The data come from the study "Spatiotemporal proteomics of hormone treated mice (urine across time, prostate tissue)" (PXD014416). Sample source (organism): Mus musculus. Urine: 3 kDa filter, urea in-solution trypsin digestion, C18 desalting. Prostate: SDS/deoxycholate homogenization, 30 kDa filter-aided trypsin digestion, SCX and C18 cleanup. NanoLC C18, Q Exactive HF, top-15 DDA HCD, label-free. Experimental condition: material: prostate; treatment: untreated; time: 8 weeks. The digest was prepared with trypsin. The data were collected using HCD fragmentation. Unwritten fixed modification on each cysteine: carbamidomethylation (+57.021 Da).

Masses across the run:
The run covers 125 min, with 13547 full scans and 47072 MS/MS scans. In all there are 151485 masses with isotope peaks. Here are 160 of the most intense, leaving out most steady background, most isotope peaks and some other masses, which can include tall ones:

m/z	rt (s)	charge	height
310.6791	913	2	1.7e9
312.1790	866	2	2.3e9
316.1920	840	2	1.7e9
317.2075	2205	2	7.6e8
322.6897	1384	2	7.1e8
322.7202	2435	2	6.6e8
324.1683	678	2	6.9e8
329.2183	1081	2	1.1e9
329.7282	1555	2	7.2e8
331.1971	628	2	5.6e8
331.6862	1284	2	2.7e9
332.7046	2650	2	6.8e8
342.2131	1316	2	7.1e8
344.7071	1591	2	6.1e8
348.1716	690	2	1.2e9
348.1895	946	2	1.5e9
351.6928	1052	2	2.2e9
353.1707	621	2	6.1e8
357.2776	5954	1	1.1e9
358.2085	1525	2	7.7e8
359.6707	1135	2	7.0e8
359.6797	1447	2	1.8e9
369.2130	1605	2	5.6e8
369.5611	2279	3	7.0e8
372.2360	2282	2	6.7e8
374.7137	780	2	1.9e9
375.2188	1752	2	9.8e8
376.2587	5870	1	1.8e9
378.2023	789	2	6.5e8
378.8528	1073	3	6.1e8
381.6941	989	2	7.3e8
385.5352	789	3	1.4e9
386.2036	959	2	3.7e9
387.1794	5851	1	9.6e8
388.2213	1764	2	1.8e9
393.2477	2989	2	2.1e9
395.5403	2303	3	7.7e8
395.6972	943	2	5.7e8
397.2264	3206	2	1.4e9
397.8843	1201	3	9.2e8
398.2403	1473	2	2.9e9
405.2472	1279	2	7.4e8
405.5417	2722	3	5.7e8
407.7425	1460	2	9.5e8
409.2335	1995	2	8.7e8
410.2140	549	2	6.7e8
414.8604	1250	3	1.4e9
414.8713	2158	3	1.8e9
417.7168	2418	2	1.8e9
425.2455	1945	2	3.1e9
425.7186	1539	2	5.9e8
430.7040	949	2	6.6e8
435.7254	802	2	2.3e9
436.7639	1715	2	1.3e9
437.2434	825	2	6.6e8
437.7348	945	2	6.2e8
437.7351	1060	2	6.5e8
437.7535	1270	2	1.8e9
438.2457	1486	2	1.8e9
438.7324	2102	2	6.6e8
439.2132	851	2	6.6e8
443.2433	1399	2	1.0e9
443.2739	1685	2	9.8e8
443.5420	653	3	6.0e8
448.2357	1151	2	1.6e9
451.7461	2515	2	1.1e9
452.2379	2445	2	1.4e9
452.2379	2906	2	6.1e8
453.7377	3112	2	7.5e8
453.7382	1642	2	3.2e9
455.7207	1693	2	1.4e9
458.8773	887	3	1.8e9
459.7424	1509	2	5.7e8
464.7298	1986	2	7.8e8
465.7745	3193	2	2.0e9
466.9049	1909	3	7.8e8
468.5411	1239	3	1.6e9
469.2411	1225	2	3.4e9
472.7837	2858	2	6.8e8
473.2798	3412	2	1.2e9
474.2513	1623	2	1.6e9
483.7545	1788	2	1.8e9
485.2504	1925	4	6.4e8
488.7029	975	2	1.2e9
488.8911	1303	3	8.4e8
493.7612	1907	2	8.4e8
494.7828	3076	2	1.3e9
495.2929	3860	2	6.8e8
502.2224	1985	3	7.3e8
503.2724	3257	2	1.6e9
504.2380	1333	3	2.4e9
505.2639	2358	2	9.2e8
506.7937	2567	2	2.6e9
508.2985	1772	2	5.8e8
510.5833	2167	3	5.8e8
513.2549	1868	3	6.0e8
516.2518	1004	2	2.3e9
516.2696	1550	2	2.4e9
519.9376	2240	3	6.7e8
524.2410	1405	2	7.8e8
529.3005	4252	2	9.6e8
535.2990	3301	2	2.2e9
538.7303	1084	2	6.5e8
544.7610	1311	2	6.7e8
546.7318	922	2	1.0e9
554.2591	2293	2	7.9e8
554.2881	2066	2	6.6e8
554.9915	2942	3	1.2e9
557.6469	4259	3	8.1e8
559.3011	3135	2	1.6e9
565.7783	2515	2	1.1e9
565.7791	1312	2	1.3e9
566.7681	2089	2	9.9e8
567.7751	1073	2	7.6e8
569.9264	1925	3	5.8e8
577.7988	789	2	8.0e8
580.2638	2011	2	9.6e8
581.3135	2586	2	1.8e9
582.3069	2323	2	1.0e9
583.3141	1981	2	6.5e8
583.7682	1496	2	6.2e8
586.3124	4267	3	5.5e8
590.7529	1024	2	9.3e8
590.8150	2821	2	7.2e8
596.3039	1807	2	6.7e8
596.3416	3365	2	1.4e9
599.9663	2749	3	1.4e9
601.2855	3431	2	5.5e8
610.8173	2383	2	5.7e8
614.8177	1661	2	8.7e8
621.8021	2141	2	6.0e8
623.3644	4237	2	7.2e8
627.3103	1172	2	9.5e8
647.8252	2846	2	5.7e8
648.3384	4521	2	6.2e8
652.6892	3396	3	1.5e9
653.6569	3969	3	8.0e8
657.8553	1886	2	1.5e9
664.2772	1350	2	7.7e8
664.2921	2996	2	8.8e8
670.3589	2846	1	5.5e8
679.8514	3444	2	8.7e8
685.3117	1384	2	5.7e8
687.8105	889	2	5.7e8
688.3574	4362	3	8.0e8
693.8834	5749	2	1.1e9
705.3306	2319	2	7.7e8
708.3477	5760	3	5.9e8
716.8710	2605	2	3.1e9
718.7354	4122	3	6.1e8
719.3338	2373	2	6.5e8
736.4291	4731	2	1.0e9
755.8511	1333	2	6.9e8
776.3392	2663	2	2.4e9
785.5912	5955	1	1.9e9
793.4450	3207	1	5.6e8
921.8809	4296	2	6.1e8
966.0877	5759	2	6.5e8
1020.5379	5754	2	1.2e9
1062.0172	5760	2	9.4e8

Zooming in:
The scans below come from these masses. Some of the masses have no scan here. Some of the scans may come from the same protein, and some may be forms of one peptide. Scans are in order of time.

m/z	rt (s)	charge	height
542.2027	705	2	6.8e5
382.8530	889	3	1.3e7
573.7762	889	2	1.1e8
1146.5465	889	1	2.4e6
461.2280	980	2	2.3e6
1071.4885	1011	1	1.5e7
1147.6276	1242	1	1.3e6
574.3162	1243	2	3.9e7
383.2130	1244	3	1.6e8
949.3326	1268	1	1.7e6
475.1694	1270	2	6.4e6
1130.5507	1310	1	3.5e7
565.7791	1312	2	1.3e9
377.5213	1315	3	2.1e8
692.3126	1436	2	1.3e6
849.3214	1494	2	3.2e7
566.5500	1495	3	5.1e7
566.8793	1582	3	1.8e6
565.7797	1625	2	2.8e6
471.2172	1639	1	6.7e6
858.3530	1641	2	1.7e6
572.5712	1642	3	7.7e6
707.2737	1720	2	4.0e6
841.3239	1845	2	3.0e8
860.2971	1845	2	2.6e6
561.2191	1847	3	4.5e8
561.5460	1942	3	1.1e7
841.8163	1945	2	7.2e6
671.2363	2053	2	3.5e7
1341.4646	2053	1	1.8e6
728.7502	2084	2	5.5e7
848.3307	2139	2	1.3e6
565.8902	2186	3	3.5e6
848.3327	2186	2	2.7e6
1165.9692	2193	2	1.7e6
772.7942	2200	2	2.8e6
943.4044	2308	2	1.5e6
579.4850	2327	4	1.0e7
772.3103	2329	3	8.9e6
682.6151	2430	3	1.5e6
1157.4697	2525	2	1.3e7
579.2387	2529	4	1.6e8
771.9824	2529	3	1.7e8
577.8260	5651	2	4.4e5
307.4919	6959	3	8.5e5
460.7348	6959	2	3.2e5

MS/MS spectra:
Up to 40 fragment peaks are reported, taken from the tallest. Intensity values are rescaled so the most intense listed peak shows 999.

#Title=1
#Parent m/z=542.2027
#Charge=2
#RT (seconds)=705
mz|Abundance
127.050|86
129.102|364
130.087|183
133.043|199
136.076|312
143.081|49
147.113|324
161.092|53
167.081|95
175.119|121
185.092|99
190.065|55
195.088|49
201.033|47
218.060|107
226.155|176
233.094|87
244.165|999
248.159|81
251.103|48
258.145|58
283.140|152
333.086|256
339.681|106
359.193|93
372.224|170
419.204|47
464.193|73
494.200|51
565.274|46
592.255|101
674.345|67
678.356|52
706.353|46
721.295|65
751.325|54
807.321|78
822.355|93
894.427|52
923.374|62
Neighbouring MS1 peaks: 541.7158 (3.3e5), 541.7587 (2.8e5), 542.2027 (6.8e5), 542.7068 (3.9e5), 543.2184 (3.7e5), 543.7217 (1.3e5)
Annotation: y1+ = 147.11; y2+ = 244.17; y3+ = 359.19; y6+ = 751.33; y8+ = 923.37; b2+ = 218.06; b3+ = 333.09; y1-H2O+ = 129.10; y1-NH3+ = 130.09; y2-H2O+ = 226.16; a1+ = 133.04; a2+ = 190.07; Imm-Y = 136.08
Proposed peptide: CGDYNDDPK
Confidence: very high
From: Mucin-2 (Fcgbpl1, E9PVG8)

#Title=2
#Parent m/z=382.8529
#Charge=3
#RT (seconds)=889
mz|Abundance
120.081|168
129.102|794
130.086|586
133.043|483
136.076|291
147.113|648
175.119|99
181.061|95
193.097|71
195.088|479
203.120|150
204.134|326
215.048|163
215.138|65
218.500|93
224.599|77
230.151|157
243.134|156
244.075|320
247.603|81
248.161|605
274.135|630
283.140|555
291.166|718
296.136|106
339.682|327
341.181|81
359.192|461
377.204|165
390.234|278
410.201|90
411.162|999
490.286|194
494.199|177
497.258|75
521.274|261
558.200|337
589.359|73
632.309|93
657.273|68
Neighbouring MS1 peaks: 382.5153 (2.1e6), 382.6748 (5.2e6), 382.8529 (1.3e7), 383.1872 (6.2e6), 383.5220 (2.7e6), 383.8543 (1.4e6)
Annotation: y1+ = 147.11; y2+ = 248.16; y3+ = 377.20; y4+ = 490.29; y5+ = 589.36; b2+ = 195.09; b3+ = 296.14; b4+ = 411.16; b5+ = 558.20; b6+ = 657.27; y1-H2O+ = 129.10; y1-NH3+ = 130.09; y2-H2O+ = 230.15; y3-H2O+ = 359.19; b5-CH4SO+ = 494.20; int(IE-CO) = 215.14; int(IE) = 243.13
Proposed peptide: HGTDM(ox)VIETK
Confidence: very high
From: Mucin-2 (Fcgbpl1, E9PVG8)

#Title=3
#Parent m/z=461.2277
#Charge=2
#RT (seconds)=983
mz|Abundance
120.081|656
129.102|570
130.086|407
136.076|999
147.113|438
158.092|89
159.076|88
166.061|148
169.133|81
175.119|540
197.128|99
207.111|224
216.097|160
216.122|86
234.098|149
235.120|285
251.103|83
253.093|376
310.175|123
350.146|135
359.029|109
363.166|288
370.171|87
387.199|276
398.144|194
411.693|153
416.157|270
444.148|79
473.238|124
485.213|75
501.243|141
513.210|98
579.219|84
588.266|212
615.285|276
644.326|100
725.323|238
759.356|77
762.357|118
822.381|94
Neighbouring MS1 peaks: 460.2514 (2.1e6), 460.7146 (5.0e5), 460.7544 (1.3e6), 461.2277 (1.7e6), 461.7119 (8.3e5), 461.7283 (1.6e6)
Annotation: y1+ = 147.11; y2+ = 310.18; y3+ = 473.24; y4+ = 588.27; y5+ = 725.32; y5++ = 363.17; y6+ = 822.38; y6++ = 411.69; b2+ = 197.13; y1-H2O+ = 129.10; y1-NH3+ = 130.09; a2+ = 169.13; int(PHN(deam)) = 350.15; int(HN(deam)Y) = 416.16; int(PHN(deam)Y) = 513.21; int(HN(deam)YY) = 579.22; Imm-Y = 136.08
Proposed peptide: VPHN(deam)YYK
Confidence: very high
From: Mucin-2 (Fcgbpl1, E9PVG8)

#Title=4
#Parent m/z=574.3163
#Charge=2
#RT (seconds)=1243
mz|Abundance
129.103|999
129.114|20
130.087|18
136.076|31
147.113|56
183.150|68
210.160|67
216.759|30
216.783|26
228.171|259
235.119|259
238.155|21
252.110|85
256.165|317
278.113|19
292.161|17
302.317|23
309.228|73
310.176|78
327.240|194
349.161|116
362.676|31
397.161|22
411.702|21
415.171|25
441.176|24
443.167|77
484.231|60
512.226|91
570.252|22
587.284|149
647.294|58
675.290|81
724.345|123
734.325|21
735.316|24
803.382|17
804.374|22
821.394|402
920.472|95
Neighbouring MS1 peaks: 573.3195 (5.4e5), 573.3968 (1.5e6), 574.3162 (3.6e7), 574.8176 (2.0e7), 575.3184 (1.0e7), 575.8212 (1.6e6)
Annotation: y1+ = 147.11; y2+ = 310.18; y4+ = 587.28; y5+ = 724.35; y5++ = 362.68; y6+ = 821.39; y7+ = 920.47; b2+ = 228.17; b3+ = 327.24; y1-H2O+ = 129.10; y1-NH3+ = 130.09; y4-NH3+ = 570.25; y6-NH3+ = 804.37; b2-H2O+ = 210.16; b3-H2O+ = 309.23; int(PHN) = 349.16; int(HNY) = 415.17; int(NYY) = 441.18; int(PHNY) = 512.23; int(PHNYY) = 675.29; Imm-Y = 136.08
Proposed peptide: VKVPHNYYK
Confidence: very high
From: Mucin-2 (Fcgbpl1, E9PVG8)

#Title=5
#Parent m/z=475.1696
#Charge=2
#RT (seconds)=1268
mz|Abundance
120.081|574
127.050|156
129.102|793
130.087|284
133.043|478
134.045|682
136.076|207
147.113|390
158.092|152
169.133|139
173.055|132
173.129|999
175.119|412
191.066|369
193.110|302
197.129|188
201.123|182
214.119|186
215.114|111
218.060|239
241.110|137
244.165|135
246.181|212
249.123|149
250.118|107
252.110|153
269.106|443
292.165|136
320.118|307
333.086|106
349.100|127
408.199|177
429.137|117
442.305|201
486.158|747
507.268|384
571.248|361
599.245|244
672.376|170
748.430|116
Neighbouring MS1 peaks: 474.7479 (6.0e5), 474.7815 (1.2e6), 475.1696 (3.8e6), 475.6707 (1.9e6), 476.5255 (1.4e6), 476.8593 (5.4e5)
Annotation: y1+ = 134.05; y2+ = 191.07; b2+ = 269.11; b3+ = 429.14; b4+ = 486.16; b5+ = 599.25; y2-H2O+ = 173.06; y3-H2O+ = 333.09; a2+ = 241.11; a5+ = 571.25; int(MCG) = 349.10; Imm-C(cam) = 133.04
Proposed peptide: HMCGLCGD
Confidence: very high
From: Mucin-2 (Fcgbpl1, E9PVG8)

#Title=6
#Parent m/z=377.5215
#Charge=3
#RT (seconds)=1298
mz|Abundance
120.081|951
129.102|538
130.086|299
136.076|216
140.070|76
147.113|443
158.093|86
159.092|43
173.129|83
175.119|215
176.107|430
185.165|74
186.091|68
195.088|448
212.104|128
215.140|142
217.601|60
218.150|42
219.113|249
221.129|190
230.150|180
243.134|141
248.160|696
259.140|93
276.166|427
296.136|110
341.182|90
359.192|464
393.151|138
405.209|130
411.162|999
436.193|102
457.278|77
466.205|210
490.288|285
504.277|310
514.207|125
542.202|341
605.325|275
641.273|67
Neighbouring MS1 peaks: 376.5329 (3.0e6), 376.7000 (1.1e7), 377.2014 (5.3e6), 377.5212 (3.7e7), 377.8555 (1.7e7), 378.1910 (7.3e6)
Compared with scan 2, this peptide measures about 15.99 Da lighter. Recurring here: scan 2's b2+, b3+, b4+, y1+, y2+ and y4+. Moved by the same mass: scan 2's b5+ to 542.20, b6+ to 641.27.
Annotation: y1+ = 147.11; y2+ = 248.16; y4+ = 490.29; b2+ = 195.09; b3+ = 296.14; b4+ = 411.16; b5+ = 542.20; b6+ = 641.27; y1-H2O+ = 129.10; y1-NH3+ = 130.09; y2-H2O+ = 230.15; y3-H2O+ = 359.19; b4-H2O+ = 393.15; a5+ = 514.21; int(IE-CO) = 215.14; int(IE) = 243.13
Proposed peptide: HGTDMVIETK
Confidence: very high
From: Mucin-2 (Fcgbpl1, E9PVG8)

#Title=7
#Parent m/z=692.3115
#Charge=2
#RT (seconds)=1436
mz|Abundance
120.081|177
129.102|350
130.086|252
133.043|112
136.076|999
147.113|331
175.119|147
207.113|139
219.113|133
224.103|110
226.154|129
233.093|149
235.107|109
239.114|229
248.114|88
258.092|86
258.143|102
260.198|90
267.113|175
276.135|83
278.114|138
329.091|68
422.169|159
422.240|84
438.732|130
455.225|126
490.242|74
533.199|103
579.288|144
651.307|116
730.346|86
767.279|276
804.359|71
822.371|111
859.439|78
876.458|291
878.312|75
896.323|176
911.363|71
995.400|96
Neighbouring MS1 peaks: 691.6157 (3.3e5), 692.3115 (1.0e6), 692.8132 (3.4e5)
Annotation: y1+ = 147.11; y3+ = 422.24; y5+ = 651.31; y7+ = 876.46; y7++ = 438.73; b2+ = 278.11; y1-H2O+ = 129.10; y1-NH3+ = 130.09; y2-NH3+ = 258.14; int(PK) = 226.15; int(FQ) = 276.14; int(DPKN) = 455.23; Imm-F = 120.08; Imm-Y = 136.08
Proposed peptide: YNDDPKNDFQK
Confidence: very high
From: Mucin-2 (Fcgbpl1, E9PVG8)

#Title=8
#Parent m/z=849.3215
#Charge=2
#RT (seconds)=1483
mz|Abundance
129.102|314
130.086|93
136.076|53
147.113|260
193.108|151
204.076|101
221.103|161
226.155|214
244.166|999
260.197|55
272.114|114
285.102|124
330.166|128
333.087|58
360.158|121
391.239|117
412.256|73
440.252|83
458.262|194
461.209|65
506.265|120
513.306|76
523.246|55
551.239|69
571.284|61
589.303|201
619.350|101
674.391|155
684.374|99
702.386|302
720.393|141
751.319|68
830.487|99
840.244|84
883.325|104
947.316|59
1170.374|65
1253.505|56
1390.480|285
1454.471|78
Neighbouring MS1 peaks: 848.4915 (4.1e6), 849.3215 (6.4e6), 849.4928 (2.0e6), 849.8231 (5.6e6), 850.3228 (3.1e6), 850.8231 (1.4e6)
Relative to scan 1, the neutral mass is about 614.24 Da heavier. The peaks in common include scan 1's y1+, y2+ and y6+. Shifted by that mass: scan 1's b3+ to 947.32 (b8+ here).
Annotation: y1+ = 147.11; y2+ = 244.17; y6+ = 751.32; y11+ = 1253.51; b2+ = 285.10; b8+ = 947.32; b12+ = 1454.47; y1-H2O+ = 129.10; y1-NH3+ = 130.09; y2-H2O+ = 226.16; b2-CH4SO+ = 221.10; b5-CH4SO+ = 551.24; b12-CH4SO+ = 1390.48; int(CGD) = 333.09; Imm-Y = 136.08
Proposed peptide: HM(ox)CGLCGDYNDDPK
Confidence: high
From: Mucin-2 (Fcgbpl1, E9PVG8)

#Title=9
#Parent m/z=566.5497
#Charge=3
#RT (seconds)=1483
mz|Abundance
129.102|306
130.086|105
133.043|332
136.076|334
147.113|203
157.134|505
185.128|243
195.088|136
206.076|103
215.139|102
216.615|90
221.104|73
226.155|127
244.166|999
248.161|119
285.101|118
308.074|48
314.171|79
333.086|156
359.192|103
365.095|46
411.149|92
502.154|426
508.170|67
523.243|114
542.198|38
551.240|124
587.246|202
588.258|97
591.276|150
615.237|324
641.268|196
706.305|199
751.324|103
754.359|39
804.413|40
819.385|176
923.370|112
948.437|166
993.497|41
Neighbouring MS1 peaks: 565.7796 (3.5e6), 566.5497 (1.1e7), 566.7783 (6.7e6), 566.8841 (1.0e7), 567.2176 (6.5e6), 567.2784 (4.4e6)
The same neutral mass as scan 8, in a different charge state and at about the same time. Recurring here: scan 8's b2+, y1+, y2+ and y6+.
Annotation: y1+ = 147.11; y2+ = 244.17; y3+ = 359.19; y5+ = 588.26; y6+ = 751.32; y8+ = 923.37; b2+ = 285.10; b4+ = 502.15; b5+ = 615.24; y1-H2O+ = 129.10; y1-NH3+ = 130.09; y2-H2O+ = 226.16; b2-CH4SO+ = 221.10; b5-CH4SO+ = 551.24; a5+ = 587.25; int(M(ox)C) = 308.07; int(CGD) = 333.09; int(M(ox)CG) = 365.10; int(DYND) = 508.17; Imm-C(cam) = 133.04; Imm-Y = 136.08
Proposed peptide: HM(ox)CGLCGDYNDDPK
Confidence: very high
From: Mucin-2 (Fcgbpl1, E9PVG8)
Probably co-isolated: HGTDMVIETK [z=2] - b2+ = 195.09; y2+ = 248.16; b5+ = 542.20; b6+ = 641.27; b7+ = 754.36; y9+ = 993.50

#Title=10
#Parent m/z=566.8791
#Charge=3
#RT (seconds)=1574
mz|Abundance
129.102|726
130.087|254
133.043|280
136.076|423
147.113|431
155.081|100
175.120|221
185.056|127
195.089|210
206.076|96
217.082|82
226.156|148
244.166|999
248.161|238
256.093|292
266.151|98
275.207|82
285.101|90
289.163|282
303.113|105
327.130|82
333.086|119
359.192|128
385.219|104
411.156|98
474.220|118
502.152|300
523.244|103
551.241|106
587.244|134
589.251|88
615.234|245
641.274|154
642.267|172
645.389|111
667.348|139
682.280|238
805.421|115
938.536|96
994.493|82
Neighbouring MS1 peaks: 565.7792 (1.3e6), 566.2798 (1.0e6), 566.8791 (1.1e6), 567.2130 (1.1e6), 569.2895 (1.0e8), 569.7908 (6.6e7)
Relative to scan 8, this peptide measures about 0.99 Da heavier. Recurring here: scan 8's b2+, y1+ and y2+.
Annotation: y1+ = 147.11; y2+ = 244.17; y3+ = 359.19; y4+ = 474.22; y5+ = 589.25; b2+ = 285.10; b4+ = 502.15; b5+ = 615.23; y1-H2O+ = 129.10; y1-NH3+ = 130.09; y2-H2O+ = 226.16; b5-CH4SO+ = 551.24; a5+ = 587.24; int(CGD) = 333.09; Imm-C(cam) = 133.04; Imm-Y = 136.08
Proposed peptide: HM(ox)CGLCGDYN(deam)DDPK
Confidence: high
From: Mucin-2 (Fcgbpl1, E9PVG8)

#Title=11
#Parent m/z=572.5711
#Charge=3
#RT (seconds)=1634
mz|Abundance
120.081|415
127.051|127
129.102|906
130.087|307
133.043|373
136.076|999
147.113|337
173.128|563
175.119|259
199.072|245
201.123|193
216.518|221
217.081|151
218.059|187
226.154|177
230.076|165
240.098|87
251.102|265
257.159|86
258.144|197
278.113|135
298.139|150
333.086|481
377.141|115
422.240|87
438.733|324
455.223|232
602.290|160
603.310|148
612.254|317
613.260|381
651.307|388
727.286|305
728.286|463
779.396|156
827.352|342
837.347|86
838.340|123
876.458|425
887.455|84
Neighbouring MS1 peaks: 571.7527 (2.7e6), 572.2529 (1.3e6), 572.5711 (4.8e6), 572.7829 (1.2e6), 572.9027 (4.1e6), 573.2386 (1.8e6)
Relative to scan 7, this peptide measures about 332.08 Da heavier. Shared peaks include that scan's y1+, y3+, y5+, y7+ and y7++.
Annotation: y1+ = 147.11; y3+ = 422.24; y5+ = 651.31; y6+ = 779.40; y7+ = 876.46; y7++ = 438.73; b2+ = 218.06; b3+ = 333.09; y1-H2O+ = 129.10; y1-NH3+ = 130.09; y2-H2O+ = 257.16; y2-NH3+ = 258.14; a1+ = 133.04; int(PK) = 226.15; int(ND) = 230.08; int(YN) = 278.11; int(DPKN) = 455.22; int(PKNDF) = 602.29; Imm-F = 120.08; Imm-Y = 136.08
Proposed peptide: CGDYNDDPKNDFQK
Confidence: very high
From: Mucin-2 (Fcgbpl1, E9PVG8)

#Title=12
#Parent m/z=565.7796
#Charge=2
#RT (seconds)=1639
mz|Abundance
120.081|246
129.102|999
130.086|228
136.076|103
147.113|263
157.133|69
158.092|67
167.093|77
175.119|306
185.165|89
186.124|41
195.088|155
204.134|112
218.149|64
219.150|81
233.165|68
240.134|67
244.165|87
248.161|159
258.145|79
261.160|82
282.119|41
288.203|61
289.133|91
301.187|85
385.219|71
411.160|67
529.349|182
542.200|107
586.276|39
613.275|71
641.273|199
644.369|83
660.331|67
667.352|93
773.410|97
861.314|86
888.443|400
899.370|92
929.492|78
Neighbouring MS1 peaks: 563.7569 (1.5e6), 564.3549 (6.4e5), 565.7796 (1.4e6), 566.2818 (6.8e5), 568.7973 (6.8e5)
Same neutral mass as scan 6, at another charge, but 6 min later. Shared peaks include that scan's b2+, b4+, b5+, b6+, y1+ and y2+.
Annotation: y1+ = 147.11; y2+ = 248.16; b2+ = 195.09; b4+ = 411.16; b5+ = 542.20; b6+ = 641.27; y1-H2O+ = 129.10; y1-NH3+ = 130.09; a2+ = 167.09; a6+ = 613.28
Proposed peptide: HGTDMVIETK
Confidence: very high
From: Mucin-2 (Fcgbpl1, E9PVG8)

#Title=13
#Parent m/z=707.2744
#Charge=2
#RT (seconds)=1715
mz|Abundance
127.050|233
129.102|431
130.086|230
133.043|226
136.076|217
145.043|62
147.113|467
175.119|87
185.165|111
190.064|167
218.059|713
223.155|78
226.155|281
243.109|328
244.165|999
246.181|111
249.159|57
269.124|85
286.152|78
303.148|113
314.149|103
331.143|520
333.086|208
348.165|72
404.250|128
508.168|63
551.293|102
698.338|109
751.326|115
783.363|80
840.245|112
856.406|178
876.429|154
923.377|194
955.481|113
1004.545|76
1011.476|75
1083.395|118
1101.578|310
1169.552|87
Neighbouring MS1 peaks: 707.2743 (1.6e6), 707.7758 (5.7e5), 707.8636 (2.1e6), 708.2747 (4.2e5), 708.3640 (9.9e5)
Compared with scan 1, this peptide measures about 330.14 Da heavier. Recurring here: that scan's b2+, y1+, y2+, y6+ and y8+.
Annotation: y1+ = 147.11; y2+ = 244.17; y6+ = 751.33; y8+ = 923.38; b2+ = 218.06; b3+ = 331.14; y1-H2O+ = 129.10; y1-NH3+ = 130.09; y2-H2O+ = 226.16; a1+ = 133.04; a2+ = 190.06; a3+ = 303.15; int(CGD) = 333.09; int(DYND) = 508.17; Imm-Y = 136.08
Proposed peptide: CGLCGDYNDDPK
Confidence: very high
From: Mucin-2 (Fcgbpl1, E9PVG8)

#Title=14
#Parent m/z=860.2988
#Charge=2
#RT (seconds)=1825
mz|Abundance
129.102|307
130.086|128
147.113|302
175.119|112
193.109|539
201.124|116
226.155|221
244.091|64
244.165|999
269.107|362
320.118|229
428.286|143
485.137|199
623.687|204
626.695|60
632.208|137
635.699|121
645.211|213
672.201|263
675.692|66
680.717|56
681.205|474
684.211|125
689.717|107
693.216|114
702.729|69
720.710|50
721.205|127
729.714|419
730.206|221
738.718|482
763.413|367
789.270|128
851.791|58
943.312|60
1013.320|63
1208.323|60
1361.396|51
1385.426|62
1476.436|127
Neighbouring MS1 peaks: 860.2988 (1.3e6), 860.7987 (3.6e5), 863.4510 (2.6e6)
Annotation: y1+ = 147.11; y2+ = 244.17; y6+ = 789.27; b2+ = 269.11; b11+ = 1361.40; b11++ = 681.21; b12+ = 1476.44; b12++ = 738.72; y1-H2O+ = 129.10; y1-NH3+ = 130.09; y2-H2O+ = 226.16; y8-H2O+ = 943.31; b11-H2O++ = 672.20; b12-H2O++ = 729.71; b12-NH3++ = 730.21; precursor-NH3++ = 851.79
Proposed peptide: HMCGLCGDYNDDPK with a calcium ion in place of two protons (+37.947 Da); the site is not settled
Confidence: low
From: Mucin-2 (Fcgbpl1, E9PVG8), if the peptide is right

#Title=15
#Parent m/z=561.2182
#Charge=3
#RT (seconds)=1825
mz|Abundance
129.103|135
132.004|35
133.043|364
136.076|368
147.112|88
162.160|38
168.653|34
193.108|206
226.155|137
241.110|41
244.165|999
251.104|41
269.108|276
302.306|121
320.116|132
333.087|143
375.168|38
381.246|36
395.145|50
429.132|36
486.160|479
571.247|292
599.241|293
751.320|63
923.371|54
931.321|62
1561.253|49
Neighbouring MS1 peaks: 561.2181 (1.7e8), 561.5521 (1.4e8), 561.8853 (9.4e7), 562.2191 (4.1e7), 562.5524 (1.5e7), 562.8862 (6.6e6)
Against scan 9, the neutral mass is about 15.99 Da lighter. Shared peaks include that scan's y1+, y2+, y6+ and y8+. Shifted by that mass: scan 9's b2+ to 269.11, b4+ to 486.16, b5+ to 599.24.
Annotation: y1+ = 147.11; y2+ = 244.17; y6+ = 751.32; y8+ = 923.37; b2+ = 269.11; b3+ = 429.13; b4+ = 486.16; b5+ = 599.24; b8+ = 931.32; y1-H2O+ = 129.10; y2-H2O+ = 226.16; a2+ = 241.11; a5+ = 571.25; int(CGD) = 333.09; Imm-C(cam) = 133.04; Imm-Y = 136.08
Proposed peptide: HMCGLCGDYNDDPK
Confidence: very high
From: Mucin-2 (Fcgbpl1, E9PVG8)

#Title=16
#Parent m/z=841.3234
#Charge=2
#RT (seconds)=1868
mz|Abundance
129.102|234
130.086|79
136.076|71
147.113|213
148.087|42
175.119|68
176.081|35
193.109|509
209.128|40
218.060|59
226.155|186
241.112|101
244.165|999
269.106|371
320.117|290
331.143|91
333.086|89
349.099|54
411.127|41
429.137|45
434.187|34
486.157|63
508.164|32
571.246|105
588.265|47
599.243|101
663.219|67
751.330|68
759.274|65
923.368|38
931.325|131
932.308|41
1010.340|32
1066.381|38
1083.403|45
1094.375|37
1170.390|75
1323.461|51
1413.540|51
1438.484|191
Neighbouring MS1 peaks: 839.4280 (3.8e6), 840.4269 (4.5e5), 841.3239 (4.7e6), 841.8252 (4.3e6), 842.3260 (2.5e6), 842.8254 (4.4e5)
The same neutral mass as scan 15, at another charge. The peaks in common include scan 15's b3+, b4+, b5+, b8+, y1+, y2+, y6+ and y8+.
Annotation: y1+ = 147.11; y2+ = 244.17; y5+ = 588.27; y6+ = 751.33; y8+ = 923.37; y9+ = 1083.40; y12+ = 1413.54; b2+ = 269.11; b3+ = 429.14; b4+ = 486.16; b5+ = 599.24; b6+ = 759.27; b8+ = 931.33; b9+ = 1094.38; b11+ = 1323.46; b12+ = 1438.48; y1-H2O+ = 129.10; y1-NH3+ = 130.09; y2-H2O+ = 226.16; y9-NH3+ = 1066.38; b3-H2O+ = 411.13; a2+ = 241.11; a5+ = 571.25; int(CG) = 218.06; int(CGL) = 331.14; int(CGD) = 333.09; int(MCG) = 349.10; int(DYND) = 508.16; Imm-Y = 136.08
Proposed peptide: HMCGLCGDYNDDPK
Confidence: very high
From: Mucin-2 (Fcgbpl1, E9PVG8)

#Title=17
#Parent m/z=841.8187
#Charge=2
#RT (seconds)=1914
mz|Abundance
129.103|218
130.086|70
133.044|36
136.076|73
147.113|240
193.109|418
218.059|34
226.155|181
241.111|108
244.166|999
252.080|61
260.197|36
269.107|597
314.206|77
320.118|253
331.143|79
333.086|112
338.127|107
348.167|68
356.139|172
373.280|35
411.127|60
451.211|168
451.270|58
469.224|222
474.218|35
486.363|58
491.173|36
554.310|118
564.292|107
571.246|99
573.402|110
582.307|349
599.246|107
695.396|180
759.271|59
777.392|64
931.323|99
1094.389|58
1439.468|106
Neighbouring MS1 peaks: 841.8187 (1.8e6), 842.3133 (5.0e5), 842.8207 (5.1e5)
Compared with scan 15, this peptide measures about 0.99 Da heavier. Recurring here: scan 15's b2+, b5+, b8+, y1+ and y2+.
Annotation: y1+ = 147.11; y2+ = 244.17; y4+ = 474.22; b2+ = 269.11; b5+ = 599.25; b6+ = 759.27; b8+ = 931.32; b9+ = 1094.39; b12+ = 1439.47; y1-H2O+ = 129.10; y1-NH3+ = 130.09; y2-H2O+ = 226.16; b3-H2O+ = 411.13; a2+ = 241.11; a5+ = 571.25; int(CG) = 218.06; int(CGL) = 331.14; int(CGD) = 333.09; int(CGLC) = 491.17; Imm-C(cam) = 133.04; Imm-Y = 136.08
Proposed peptide: HMCGLCGDYN(deam)DDPK
Confidence: high
From: Mucin-2 (Fcgbpl1, E9PVG8)

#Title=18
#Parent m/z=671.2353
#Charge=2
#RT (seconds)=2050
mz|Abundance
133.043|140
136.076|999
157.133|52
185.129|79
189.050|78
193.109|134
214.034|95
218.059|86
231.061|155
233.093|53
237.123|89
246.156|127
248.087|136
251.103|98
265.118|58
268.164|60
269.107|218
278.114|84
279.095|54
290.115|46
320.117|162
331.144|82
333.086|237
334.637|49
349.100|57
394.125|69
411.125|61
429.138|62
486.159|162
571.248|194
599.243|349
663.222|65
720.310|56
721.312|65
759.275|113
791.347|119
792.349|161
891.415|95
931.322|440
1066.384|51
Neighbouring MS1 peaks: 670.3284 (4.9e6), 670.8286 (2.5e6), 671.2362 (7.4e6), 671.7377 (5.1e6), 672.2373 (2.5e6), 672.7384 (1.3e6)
Relative to scan 16, the neutral mass is about 340.18 Da lighter. The peaks in common include scan 16's b2+, b3+, b4+, b5+, b6+ and b8+. Shifted by that mass: that scan's y5+ to 248.09 (y2+ here).
Annotation: y2+ = 248.09; b2+ = 269.11; b3+ = 429.14; b4+ = 486.16; b5+ = 599.24; b6+ = 759.28; b8+ = 931.32; y2-NH3+ = 231.06; y3-NH3+ = 394.13; b3-H2O+ = 411.13; a5+ = 571.25; int(CG) = 218.06; int(YN) = 278.11; int(CGL) = 331.14; int(CGD) = 333.09; int(MCG) = 349.10; Imm-C(cam) = 133.04; Imm-Y = 136.08
Proposed peptide: HMCGLCGDYND
Confidence: very high
From: Mucin-2 (Fcgbpl1, E9PVG8)

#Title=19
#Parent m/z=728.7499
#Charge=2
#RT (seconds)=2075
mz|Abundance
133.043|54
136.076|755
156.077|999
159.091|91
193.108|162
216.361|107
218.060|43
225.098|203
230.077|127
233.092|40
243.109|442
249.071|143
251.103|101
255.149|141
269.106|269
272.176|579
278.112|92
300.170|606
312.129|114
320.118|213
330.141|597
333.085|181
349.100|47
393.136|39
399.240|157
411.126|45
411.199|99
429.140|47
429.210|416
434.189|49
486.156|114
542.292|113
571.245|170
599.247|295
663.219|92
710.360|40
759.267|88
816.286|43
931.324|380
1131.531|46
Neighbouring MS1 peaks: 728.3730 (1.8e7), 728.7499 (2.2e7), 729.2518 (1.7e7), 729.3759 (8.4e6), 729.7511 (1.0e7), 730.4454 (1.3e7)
Against scan 18, the neutral mass is about 115.03 Da heavier. Recurring here: scan 18's b2+, b3+, b4+, b5+, b6+ and b8+.
Annotation: y2+ = 249.07; b2+ = 269.11; b3+ = 429.14; b4+ = 486.16; b5+ = 599.25; b6+ = 759.27; b7+ = 816.29; b8+ = 931.32; b3-H2O+ = 411.13; a5+ = 571.25; int(CGD) = 333.09; int(MCG) = 349.10; int(DYN) = 393.14; Imm-C(cam) = 133.04; Imm-Y = 136.08
Proposed peptide: HMCGLCGDYNDD
Confidence: very high
From: Mucin-2 (Fcgbpl1, E9PVG8)

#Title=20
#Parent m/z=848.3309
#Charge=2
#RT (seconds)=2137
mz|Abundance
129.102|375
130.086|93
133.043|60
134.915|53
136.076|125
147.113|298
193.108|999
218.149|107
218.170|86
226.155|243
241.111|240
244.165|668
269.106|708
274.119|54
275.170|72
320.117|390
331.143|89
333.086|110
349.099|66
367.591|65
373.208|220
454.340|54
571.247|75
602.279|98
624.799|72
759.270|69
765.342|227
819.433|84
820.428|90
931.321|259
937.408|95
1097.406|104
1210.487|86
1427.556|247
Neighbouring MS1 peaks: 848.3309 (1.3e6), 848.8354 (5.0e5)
Annotation: none
Proposed peptide: no confident match

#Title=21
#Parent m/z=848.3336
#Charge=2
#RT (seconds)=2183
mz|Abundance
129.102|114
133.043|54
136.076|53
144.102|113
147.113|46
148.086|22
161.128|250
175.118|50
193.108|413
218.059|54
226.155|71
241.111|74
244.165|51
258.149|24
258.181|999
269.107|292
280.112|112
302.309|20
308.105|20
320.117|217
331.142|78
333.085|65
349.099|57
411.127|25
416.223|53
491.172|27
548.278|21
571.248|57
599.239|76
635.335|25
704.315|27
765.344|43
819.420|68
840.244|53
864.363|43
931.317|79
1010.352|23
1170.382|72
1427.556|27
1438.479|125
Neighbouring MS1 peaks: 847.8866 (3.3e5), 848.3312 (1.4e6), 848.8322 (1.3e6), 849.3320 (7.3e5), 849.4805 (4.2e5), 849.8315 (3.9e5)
Annotation: none
Proposed peptide: unidentified

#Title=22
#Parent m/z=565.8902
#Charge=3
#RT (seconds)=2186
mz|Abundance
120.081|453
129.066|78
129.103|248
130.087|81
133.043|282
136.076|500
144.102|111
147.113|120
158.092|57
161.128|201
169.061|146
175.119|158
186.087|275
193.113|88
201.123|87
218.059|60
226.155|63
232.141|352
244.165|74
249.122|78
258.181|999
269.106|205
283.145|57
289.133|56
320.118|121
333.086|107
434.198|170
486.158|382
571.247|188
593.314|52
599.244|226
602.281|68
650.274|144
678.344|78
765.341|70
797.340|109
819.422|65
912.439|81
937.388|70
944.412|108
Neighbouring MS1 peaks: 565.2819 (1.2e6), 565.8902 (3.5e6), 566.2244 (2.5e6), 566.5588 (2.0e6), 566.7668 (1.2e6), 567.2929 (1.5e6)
Annotation: none
Proposed peptide: none found

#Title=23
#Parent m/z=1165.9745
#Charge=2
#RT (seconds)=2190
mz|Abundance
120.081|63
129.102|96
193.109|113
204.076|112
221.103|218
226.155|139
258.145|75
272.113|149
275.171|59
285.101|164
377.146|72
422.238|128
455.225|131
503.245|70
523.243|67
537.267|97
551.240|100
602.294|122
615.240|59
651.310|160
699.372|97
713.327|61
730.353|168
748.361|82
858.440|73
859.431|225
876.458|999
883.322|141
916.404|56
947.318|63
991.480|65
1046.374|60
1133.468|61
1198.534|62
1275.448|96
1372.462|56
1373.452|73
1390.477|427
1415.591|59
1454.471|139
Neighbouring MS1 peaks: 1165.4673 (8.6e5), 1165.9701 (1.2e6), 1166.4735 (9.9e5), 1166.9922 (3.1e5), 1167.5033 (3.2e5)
Annotation: y2+ = 275.17; y3+ = 422.24; y4+ = 537.27; y5+ = 651.31; y7+ = 876.46; y8+ = 991.48; b2+ = 285.10; b5+ = 615.24; b8+ = 947.32; b12+ = 1454.47; y1-H2O+ = 129.10; y2-NH3+ = 258.15; y7-H2O+ = 858.44; y7-NH3+ = 859.43; b2-CH4SO+ = 221.10; b5-CH4SO+ = 551.24; b8-CH4SO+ = 883.32; b9-CH4SO+ = 1046.37; b11-CH4SO+ = 1275.45; b12-CH4SO+ = 1390.48; precursor-CH4SO++ = 1133.47; int(PK) = 226.16; int(NDF) = 377.15; int(DPKN) = 455.23; int(PKNDF) = 602.29; int(PKNDFQ) = 730.35; Imm-F = 120.08
Proposed peptide: HM(ox)CGLCGDYNDDPKNDFQK as its M+1 isotope
Confidence: high
From: Mucin-2 (Fcgbpl1, E9PVG8)

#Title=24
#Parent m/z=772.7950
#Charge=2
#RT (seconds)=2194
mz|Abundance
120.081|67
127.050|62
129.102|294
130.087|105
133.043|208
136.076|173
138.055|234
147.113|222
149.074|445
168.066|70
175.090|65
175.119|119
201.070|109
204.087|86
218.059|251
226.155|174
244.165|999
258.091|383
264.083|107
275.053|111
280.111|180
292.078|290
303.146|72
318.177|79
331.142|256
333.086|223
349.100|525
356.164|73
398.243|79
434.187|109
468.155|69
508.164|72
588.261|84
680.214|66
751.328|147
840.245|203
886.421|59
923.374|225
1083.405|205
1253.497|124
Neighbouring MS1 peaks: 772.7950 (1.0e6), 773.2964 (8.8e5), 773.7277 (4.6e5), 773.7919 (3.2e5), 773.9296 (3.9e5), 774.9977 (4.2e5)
Compared with scan 13, this peptide measures about 131.04 Da heavier. The peaks in common include that scan's y1+, y2+, y6+ and y8+. Shifted by that mass: that scan's b2+ to 349.10 (b3+ here).
Annotation: y1+ = 147.11; y2+ = 244.17; y5+ = 588.26; y6+ = 751.33; y8+ = 923.37; y9+ = 1083.41; b2+ = 292.08; b3+ = 349.10; y1-H2O+ = 129.10; y1-NH3+ = 130.09; y2-H2O+ = 226.16; a2+ = 264.08; int(CG) = 218.06; int(CGL) = 331.14; int(CGD) = 333.09; int(DYND) = 508.16; Imm-C(cam) = 133.04; Imm-Y = 136.08
Proposed peptide: MCGLCGDYNDDPK
Confidence: very high
From: Mucin-2 (Fcgbpl1, E9PVG8)

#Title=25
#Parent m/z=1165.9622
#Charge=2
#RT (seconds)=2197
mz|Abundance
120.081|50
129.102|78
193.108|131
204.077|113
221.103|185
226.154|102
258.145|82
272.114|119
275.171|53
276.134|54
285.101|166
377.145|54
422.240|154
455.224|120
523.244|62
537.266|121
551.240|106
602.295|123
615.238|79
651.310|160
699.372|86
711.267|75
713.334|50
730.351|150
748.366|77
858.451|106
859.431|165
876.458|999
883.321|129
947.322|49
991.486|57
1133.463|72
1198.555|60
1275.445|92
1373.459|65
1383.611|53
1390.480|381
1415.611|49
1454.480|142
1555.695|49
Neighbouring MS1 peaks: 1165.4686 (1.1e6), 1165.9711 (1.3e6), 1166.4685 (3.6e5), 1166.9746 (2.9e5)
Annotation: y2+ = 275.17; y3+ = 422.24; y4+ = 537.27; y5+ = 651.31; y7+ = 876.46; y8+ = 991.49; y11+ = 1383.61; b2+ = 285.10; b5+ = 615.24; b8+ = 947.32; b12+ = 1454.48; y1-H2O+ = 129.10; y2-NH3+ = 258.15; y7-H2O+ = 858.45; y7-NH3+ = 859.43; b2-CH4SO+ = 221.10; b5-CH4SO+ = 551.24; b6-CH4SO+ = 711.27; b8-CH4SO+ = 883.32; b11-CH4SO+ = 1275.45; b12-CH4SO+ = 1390.48; precursor-CH4SO++ = 1133.46; int(PK) = 226.15; int(FQ) = 276.13; int(NDF) = 377.15; int(DPKN) = 455.22; int(PKNDF) = 602.30; int(PKNDFQ) = 730.35; Imm-F = 120.08
Proposed peptide: HM(ox)CGLCGDYNDDPKNDFQK as its M+1 isotope
Confidence: high
From: Mucin-2 (Fcgbpl1, E9PVG8)

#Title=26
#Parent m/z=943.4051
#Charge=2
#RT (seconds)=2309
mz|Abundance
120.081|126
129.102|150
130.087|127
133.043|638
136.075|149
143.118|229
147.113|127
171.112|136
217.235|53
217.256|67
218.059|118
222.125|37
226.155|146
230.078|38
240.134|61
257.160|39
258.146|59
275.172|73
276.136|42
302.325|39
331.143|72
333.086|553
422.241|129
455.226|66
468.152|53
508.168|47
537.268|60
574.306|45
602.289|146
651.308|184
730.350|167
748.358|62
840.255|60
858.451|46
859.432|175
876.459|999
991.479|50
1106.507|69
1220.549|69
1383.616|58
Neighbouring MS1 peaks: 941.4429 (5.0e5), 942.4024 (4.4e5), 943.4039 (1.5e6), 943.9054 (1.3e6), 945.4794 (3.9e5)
Against scan 11, the neutral mass is about 170.10 Da heavier. Recurring here: scan 11's y1+, y3+, y5+ and y7+.
Annotation: y1+ = 147.11; y2+ = 275.17; y3+ = 422.24; y4+ = 537.27; y5+ = 651.31; y7+ = 876.46; y8+ = 991.48; y9+ = 1106.51; y10+ = 1220.55; y11+ = 1383.62; b2+ = 171.11; b3+ = 331.14; y1-H2O+ = 129.10; y1-NH3+ = 130.09; y2-H2O+ = 257.16; y2-NH3+ = 258.15; y7-H2O+ = 858.45; y7-NH3+ = 859.43; a2+ = 143.12; int(CG) = 218.06; int(PK) = 226.16; int(ND) = 230.08; int(FQ) = 276.14; int(CGD) = 333.09; int(DPKN) = 455.23; int(DYND) = 508.17; int(PKNDF) = 602.29; int(PKNDFQ) = 730.35; Imm-F = 120.08; Imm-C(cam) = 133.04; Imm-Y = 136.08
Proposed peptide: GLCGDYNDDPKNDFQK
Confidence: very high
From: Mucin-2 (Fcgbpl1, E9PVG8)

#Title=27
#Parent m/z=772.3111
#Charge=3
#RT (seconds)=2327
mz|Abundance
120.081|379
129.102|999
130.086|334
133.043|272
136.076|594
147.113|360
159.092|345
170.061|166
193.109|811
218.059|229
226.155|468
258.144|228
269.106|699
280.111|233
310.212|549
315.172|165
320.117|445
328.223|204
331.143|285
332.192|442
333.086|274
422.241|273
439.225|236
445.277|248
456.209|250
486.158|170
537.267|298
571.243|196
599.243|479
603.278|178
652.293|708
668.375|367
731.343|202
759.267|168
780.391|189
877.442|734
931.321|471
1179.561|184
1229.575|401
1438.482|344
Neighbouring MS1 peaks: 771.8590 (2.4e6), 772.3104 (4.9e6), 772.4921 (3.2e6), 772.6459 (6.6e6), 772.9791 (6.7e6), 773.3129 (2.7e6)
Relative to scan 17, the neutral mass is about 632.29 Da heavier. Shared peaks include scan 17's b2+, b5+, b6+, b8+ and y1+.
Annotation: y1+ = 147.11; y3+ = 422.24; y4+ = 537.27; y5+ = 652.29; y6+ = 780.39; y7+ = 877.44; y7++ = 439.23; b2+ = 269.11; b4+ = 486.16; b5+ = 599.24; b6+ = 759.27; b8+ = 931.32; b12+ = 1438.48; y1-H2O+ = 129.10; y1-NH3+ = 130.09; y2-NH3+ = 258.14; int(CG) = 218.06; int(PK) = 226.16; int(CGL) = 331.14; int(CGD) = 333.09; int(DDPK) = 456.21; int(PKN(deam)DF) = 603.28; Imm-F = 120.08; Imm-C(cam) = 133.04; Imm-Y = 136.08
Proposed peptide: HMCGLCGDYNDDPKN(deam)DFQK
Confidence: very high
From: Mucin-2 (Fcgbpl1, E9PVG8)

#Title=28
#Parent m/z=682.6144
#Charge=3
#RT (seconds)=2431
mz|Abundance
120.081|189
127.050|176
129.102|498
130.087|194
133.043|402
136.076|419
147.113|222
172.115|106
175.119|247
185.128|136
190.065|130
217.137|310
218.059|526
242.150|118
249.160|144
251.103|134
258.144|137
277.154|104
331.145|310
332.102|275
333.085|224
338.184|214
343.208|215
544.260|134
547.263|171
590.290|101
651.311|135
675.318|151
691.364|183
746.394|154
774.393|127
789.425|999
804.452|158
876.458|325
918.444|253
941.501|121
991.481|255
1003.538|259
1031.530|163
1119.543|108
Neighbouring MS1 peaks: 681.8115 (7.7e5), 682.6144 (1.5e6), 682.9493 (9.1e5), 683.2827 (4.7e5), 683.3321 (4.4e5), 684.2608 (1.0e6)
Compared with scan 26, the neutral mass is about 160.03 Da heavier. Shared peaks include that scan's y1+, y5+, y7+ and y8+. Shifted by that mass: that scan's b2+ to 331.15 (b3+ here).
Annotation: y1+ = 147.11; y5+ = 651.31; y7+ = 876.46; y8+ = 991.48; b2+ = 218.06; b3+ = 331.15; y1-H2O+ = 129.10; y1-NH3+ = 130.09; y2-NH3+ = 258.14; a1+ = 133.04; a2+ = 190.07; int(CGD) = 333.09; Imm-F = 120.08; Imm-Y = 136.08
Proposed peptide: CGLCGDYNDDPKNDFQK
Confidence: high
From: Mucin-2 (Fcgbpl1, E9PVG8)

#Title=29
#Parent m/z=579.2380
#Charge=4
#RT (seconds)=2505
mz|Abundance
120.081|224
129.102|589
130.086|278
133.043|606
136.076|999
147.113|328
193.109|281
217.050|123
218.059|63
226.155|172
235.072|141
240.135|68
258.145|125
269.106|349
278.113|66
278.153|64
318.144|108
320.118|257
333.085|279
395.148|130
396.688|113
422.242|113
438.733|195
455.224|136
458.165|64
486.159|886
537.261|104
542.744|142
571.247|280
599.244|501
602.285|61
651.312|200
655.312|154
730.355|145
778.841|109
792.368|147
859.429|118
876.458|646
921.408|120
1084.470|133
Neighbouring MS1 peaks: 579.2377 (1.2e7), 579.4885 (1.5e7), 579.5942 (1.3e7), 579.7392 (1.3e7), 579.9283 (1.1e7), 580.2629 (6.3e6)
Against scan 27, the neutral mass is about 0.99 Da lighter. The peaks in common include scan 27's b2+, b4+, b5+, y1+ and y3+. Moved by the same mass, divided by the ion's charge: scan 27's y5+ to 651.31, y7+ to 876.46, y7++ to 438.73.
Annotation: y1+ = 147.11; y3+ = 422.24; y5+ = 651.31; y7+ = 876.46; y7++ = 438.73; b2+ = 269.11; b4+ = 486.16; b5+ = 599.24; y1-H2O+ = 129.10; y1-NH3+ = 130.09; y2-NH3+ = 258.15; y7-NH3+ = 859.43; a4+ = 458.17; a5+ = 571.25; int(CG) = 218.06; int(PK) = 226.16; int(YN) = 278.11; int(CGD) = 333.09; int(DPKN) = 455.22; int(PKNDFQ) = 730.36; Imm-F = 120.08; Imm-C(cam) = 133.04; Imm-Y = 136.08
Proposed peptide: HMCGLCGDYNDDPKNDFQK
Confidence: high
From: Mucin-2 (Fcgbpl1, E9PVG8)

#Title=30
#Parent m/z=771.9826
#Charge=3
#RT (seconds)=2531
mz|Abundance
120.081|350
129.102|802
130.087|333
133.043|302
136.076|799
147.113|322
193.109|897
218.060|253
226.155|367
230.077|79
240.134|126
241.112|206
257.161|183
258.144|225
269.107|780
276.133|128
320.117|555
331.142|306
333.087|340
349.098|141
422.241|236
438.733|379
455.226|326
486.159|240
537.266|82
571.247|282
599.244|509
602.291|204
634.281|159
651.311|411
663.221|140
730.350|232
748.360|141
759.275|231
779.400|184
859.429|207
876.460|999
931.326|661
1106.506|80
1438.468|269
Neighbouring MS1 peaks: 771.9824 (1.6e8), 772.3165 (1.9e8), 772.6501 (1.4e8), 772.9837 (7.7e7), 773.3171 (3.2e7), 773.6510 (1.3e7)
The same neutral mass as scan 29, at another charge and at about the same time. Shared peaks include that scan's b2+, b4+, b5+, y1+, y3+, y5+, y7+ and y7++.
Annotation: y1+ = 147.11; y3+ = 422.24; y4+ = 537.27; y5+ = 651.31; y6+ = 779.40; y7+ = 876.46; y7++ = 438.73; y9+ = 1106.51; b2+ = 269.11; b4+ = 486.16; b5+ = 599.24; b6+ = 759.28; b8+ = 931.33; y1-H2O+ = 129.10; y1-NH3+ = 130.09; y2-H2O+ = 257.16; y2-NH3+ = 258.14; y5-NH3+ = 634.28; y7-NH3+ = 859.43; a2+ = 241.11; a5+ = 571.25; int(CG) = 218.06; int(PK) = 226.16; int(ND) = 230.08; int(FQ) = 276.13; int(CGL) = 331.14; int(CGD) = 333.09; int(MCG) = 349.10; int(DPKN) = 455.23; int(PKNDF) = 602.29; int(PKNDFQ) = 730.35; Imm-F = 120.08; Imm-C(cam) = 133.04; Imm-Y = 136.08
Proposed peptide: HMCGLCGDYNDDPKNDFQK
Confidence: very high
From: Mucin-2 (Fcgbpl1, E9PVG8)

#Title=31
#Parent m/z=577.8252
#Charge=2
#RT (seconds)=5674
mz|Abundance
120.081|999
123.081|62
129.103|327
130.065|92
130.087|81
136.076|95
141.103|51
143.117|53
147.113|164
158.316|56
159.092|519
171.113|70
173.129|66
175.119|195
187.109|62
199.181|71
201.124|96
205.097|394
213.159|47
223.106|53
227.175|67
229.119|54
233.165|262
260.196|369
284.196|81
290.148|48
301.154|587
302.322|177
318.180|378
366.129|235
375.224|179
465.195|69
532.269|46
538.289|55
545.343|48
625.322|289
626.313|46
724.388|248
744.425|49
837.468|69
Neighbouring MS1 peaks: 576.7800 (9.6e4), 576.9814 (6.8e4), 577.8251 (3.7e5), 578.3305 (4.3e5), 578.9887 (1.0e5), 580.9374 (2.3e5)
Annotation: y1+ = 147.11; y2+ = 260.20; y3+ = 375.22; y4+ = 538.29; y5+ = 625.32; y6+ = 724.39; y7+ = 837.47; b2+ = 205.10; b3+ = 318.18; y1-H2O+ = 129.10; y1-NH3+ = 130.09; int(GL-CO) = 143.12; int(GL) = 171.11; int(VS) = 187.11; int(LL-CO) = 199.18; int(DL-CO) = 201.12; int(LV) = 213.16; int(LL) = 227.18; int(DL) = 229.12; int(GLL) = 284.20; int(SYD) = 366.13; int(VSYD) = 465.20; Imm-F = 120.08; Imm-Y = 136.08
Proposed peptide: FGLLVSYDLK
Confidence: very high
From: Mucin-2 (Fcgbpl1, E9PVG8)

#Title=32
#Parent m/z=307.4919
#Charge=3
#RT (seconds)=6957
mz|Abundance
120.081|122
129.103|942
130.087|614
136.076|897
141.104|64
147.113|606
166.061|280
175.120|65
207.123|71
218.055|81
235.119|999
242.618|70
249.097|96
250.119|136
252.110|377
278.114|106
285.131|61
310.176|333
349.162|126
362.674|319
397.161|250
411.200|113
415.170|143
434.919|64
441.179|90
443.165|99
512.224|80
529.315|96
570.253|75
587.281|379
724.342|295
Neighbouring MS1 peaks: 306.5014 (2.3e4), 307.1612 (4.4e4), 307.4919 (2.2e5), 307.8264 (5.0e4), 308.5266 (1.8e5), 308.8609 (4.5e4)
Against scan 3, this peptide measures about 0.99 Da lighter. Shared peaks include scan 3's y1+ and y2+. Moved by the same mass, divided by the ion's charge: that scan's y4+ to 587.28, y5+ to 724.34, y5++ to 362.67, y6++ to 411.20.
Annotation: y1+ = 147.11; y2+ = 310.18; y4+ = 587.28; y5+ = 724.34; y5++ = 362.67; y6++ = 411.20; y1-H2O+ = 129.10; y1-NH3+ = 130.09; y4-NH3+ = 570.25; int(PH-CO) = 207.12; int(PH) = 235.12; int(NY-CO) = 250.12; int(HN) = 252.11; int(NY) = 278.11; int(PHN) = 349.16; int(HNY) = 415.17; int(NYY) = 441.18; int(PHNY) = 512.22; Imm-Y = 136.08
Proposed peptide: VPHNYYK
Confidence: very high
From: Mucin-2 (Fcgbpl1, E9PVG8)

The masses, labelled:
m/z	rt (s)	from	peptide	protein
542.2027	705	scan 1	CGDYNDDPK	Fcgbpl1
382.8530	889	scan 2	HGTDM(ox)VIETK	Fcgbpl1
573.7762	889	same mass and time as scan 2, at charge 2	HGTDM(ox)VIETK	Fcgbpl1
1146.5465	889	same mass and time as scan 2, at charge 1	HGTDM(ox)VIETK	Fcgbpl1
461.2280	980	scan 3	VPHN(deam)YYK	Fcgbpl1
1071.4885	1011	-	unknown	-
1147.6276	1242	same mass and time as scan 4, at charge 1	VKVPHNYYK	Fcgbpl1
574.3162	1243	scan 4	VKVPHNYYK	Fcgbpl1
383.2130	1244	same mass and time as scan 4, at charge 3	VKVPHNYYK	Fcgbpl1
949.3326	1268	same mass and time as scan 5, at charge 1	HMCGLCGD	Fcgbpl1
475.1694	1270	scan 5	HMCGLCGD	Fcgbpl1
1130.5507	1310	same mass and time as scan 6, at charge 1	HGTDMVIETK	Fcgbpl1
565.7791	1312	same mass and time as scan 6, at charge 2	HGTDMVIETK	Fcgbpl1
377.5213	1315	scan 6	HGTDMVIETK	Fcgbpl1
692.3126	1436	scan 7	YNDDPKNDFQK	Fcgbpl1
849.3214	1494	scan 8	HM(ox)CGLCGDYNDDPK	Fcgbpl1
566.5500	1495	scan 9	HM(ox)CGLCGDYNDDPK	Fcgbpl1
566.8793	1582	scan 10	HM(ox)CGLCGDYN(deam)DDPK	Fcgbpl1
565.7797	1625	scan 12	HGTDMVIETK	Fcgbpl1
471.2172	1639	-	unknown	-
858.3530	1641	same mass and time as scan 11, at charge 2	CGDYNDDPKNDFQK	Fcgbpl1
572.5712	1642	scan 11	CGDYNDDPKNDFQK	Fcgbpl1
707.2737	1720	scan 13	CGLCGDYNDDPK	Fcgbpl1
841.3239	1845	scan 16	HMCGLCGDYNDDPK	Fcgbpl1
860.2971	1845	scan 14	HMCGLCGDYNDDPK with a calcium ion in place of two protons (+37.947 Da); the site is not settled (only a guess)	Fcgbpl1, if the peptide is right
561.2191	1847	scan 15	HMCGLCGDYNDDPK	Fcgbpl1
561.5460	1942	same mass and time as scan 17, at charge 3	HMCGLCGDYN(deam)DDPK	Fcgbpl1
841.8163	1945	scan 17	HMCGLCGDYN(deam)DDPK	Fcgbpl1
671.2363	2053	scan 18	HMCGLCGDYND	Fcgbpl1
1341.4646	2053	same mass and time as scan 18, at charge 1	HMCGLCGDYND	Fcgbpl1
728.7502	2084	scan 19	HMCGLCGDYNDD	Fcgbpl1
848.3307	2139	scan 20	unknown	-
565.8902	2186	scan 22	unknown	-
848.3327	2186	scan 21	unknown	-
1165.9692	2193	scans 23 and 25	HM(ox)CGLCGDYNDDPKNDFQK as its M+1 isotope	Fcgbpl1
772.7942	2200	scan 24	MCGLCGDYNDDPK	Fcgbpl1
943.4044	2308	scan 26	GLCGDYNDDPKNDFQK	Fcgbpl1
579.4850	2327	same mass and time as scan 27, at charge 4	HMCGLCGDYNDDPKN(deam)DFQK	Fcgbpl1
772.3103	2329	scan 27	HMCGLCGDYNDDPKN(deam)DFQK	Fcgbpl1
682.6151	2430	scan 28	CGLCGDYNDDPKNDFQK	Fcgbpl1
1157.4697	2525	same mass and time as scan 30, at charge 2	HMCGLCGDYNDDPKNDFQK	Fcgbpl1
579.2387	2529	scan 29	HMCGLCGDYNDDPKNDFQK	Fcgbpl1
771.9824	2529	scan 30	HMCGLCGDYNDDPKNDFQK	Fcgbpl1
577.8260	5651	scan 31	FGLLVSYDLK	Fcgbpl1
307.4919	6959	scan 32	VPHNYYK	Fcgbpl1
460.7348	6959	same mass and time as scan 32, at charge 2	VPHNYYK	Fcgbpl1

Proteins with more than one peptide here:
- Scans 1, 2, 3, 4, 5, 6, 7, 8, 9, 10, 11, 12, 13, 15, 16, 17, 18, 19, 23, 24, 25, 26, 27, 28, 29, 30, 31 and 32: 16 peptides of Mucin-2 (Fcgbpl1, E9PVG8). These scans cover residues 934-953 and 958-985 of its 2581 residues. Scan 14 may belong here too.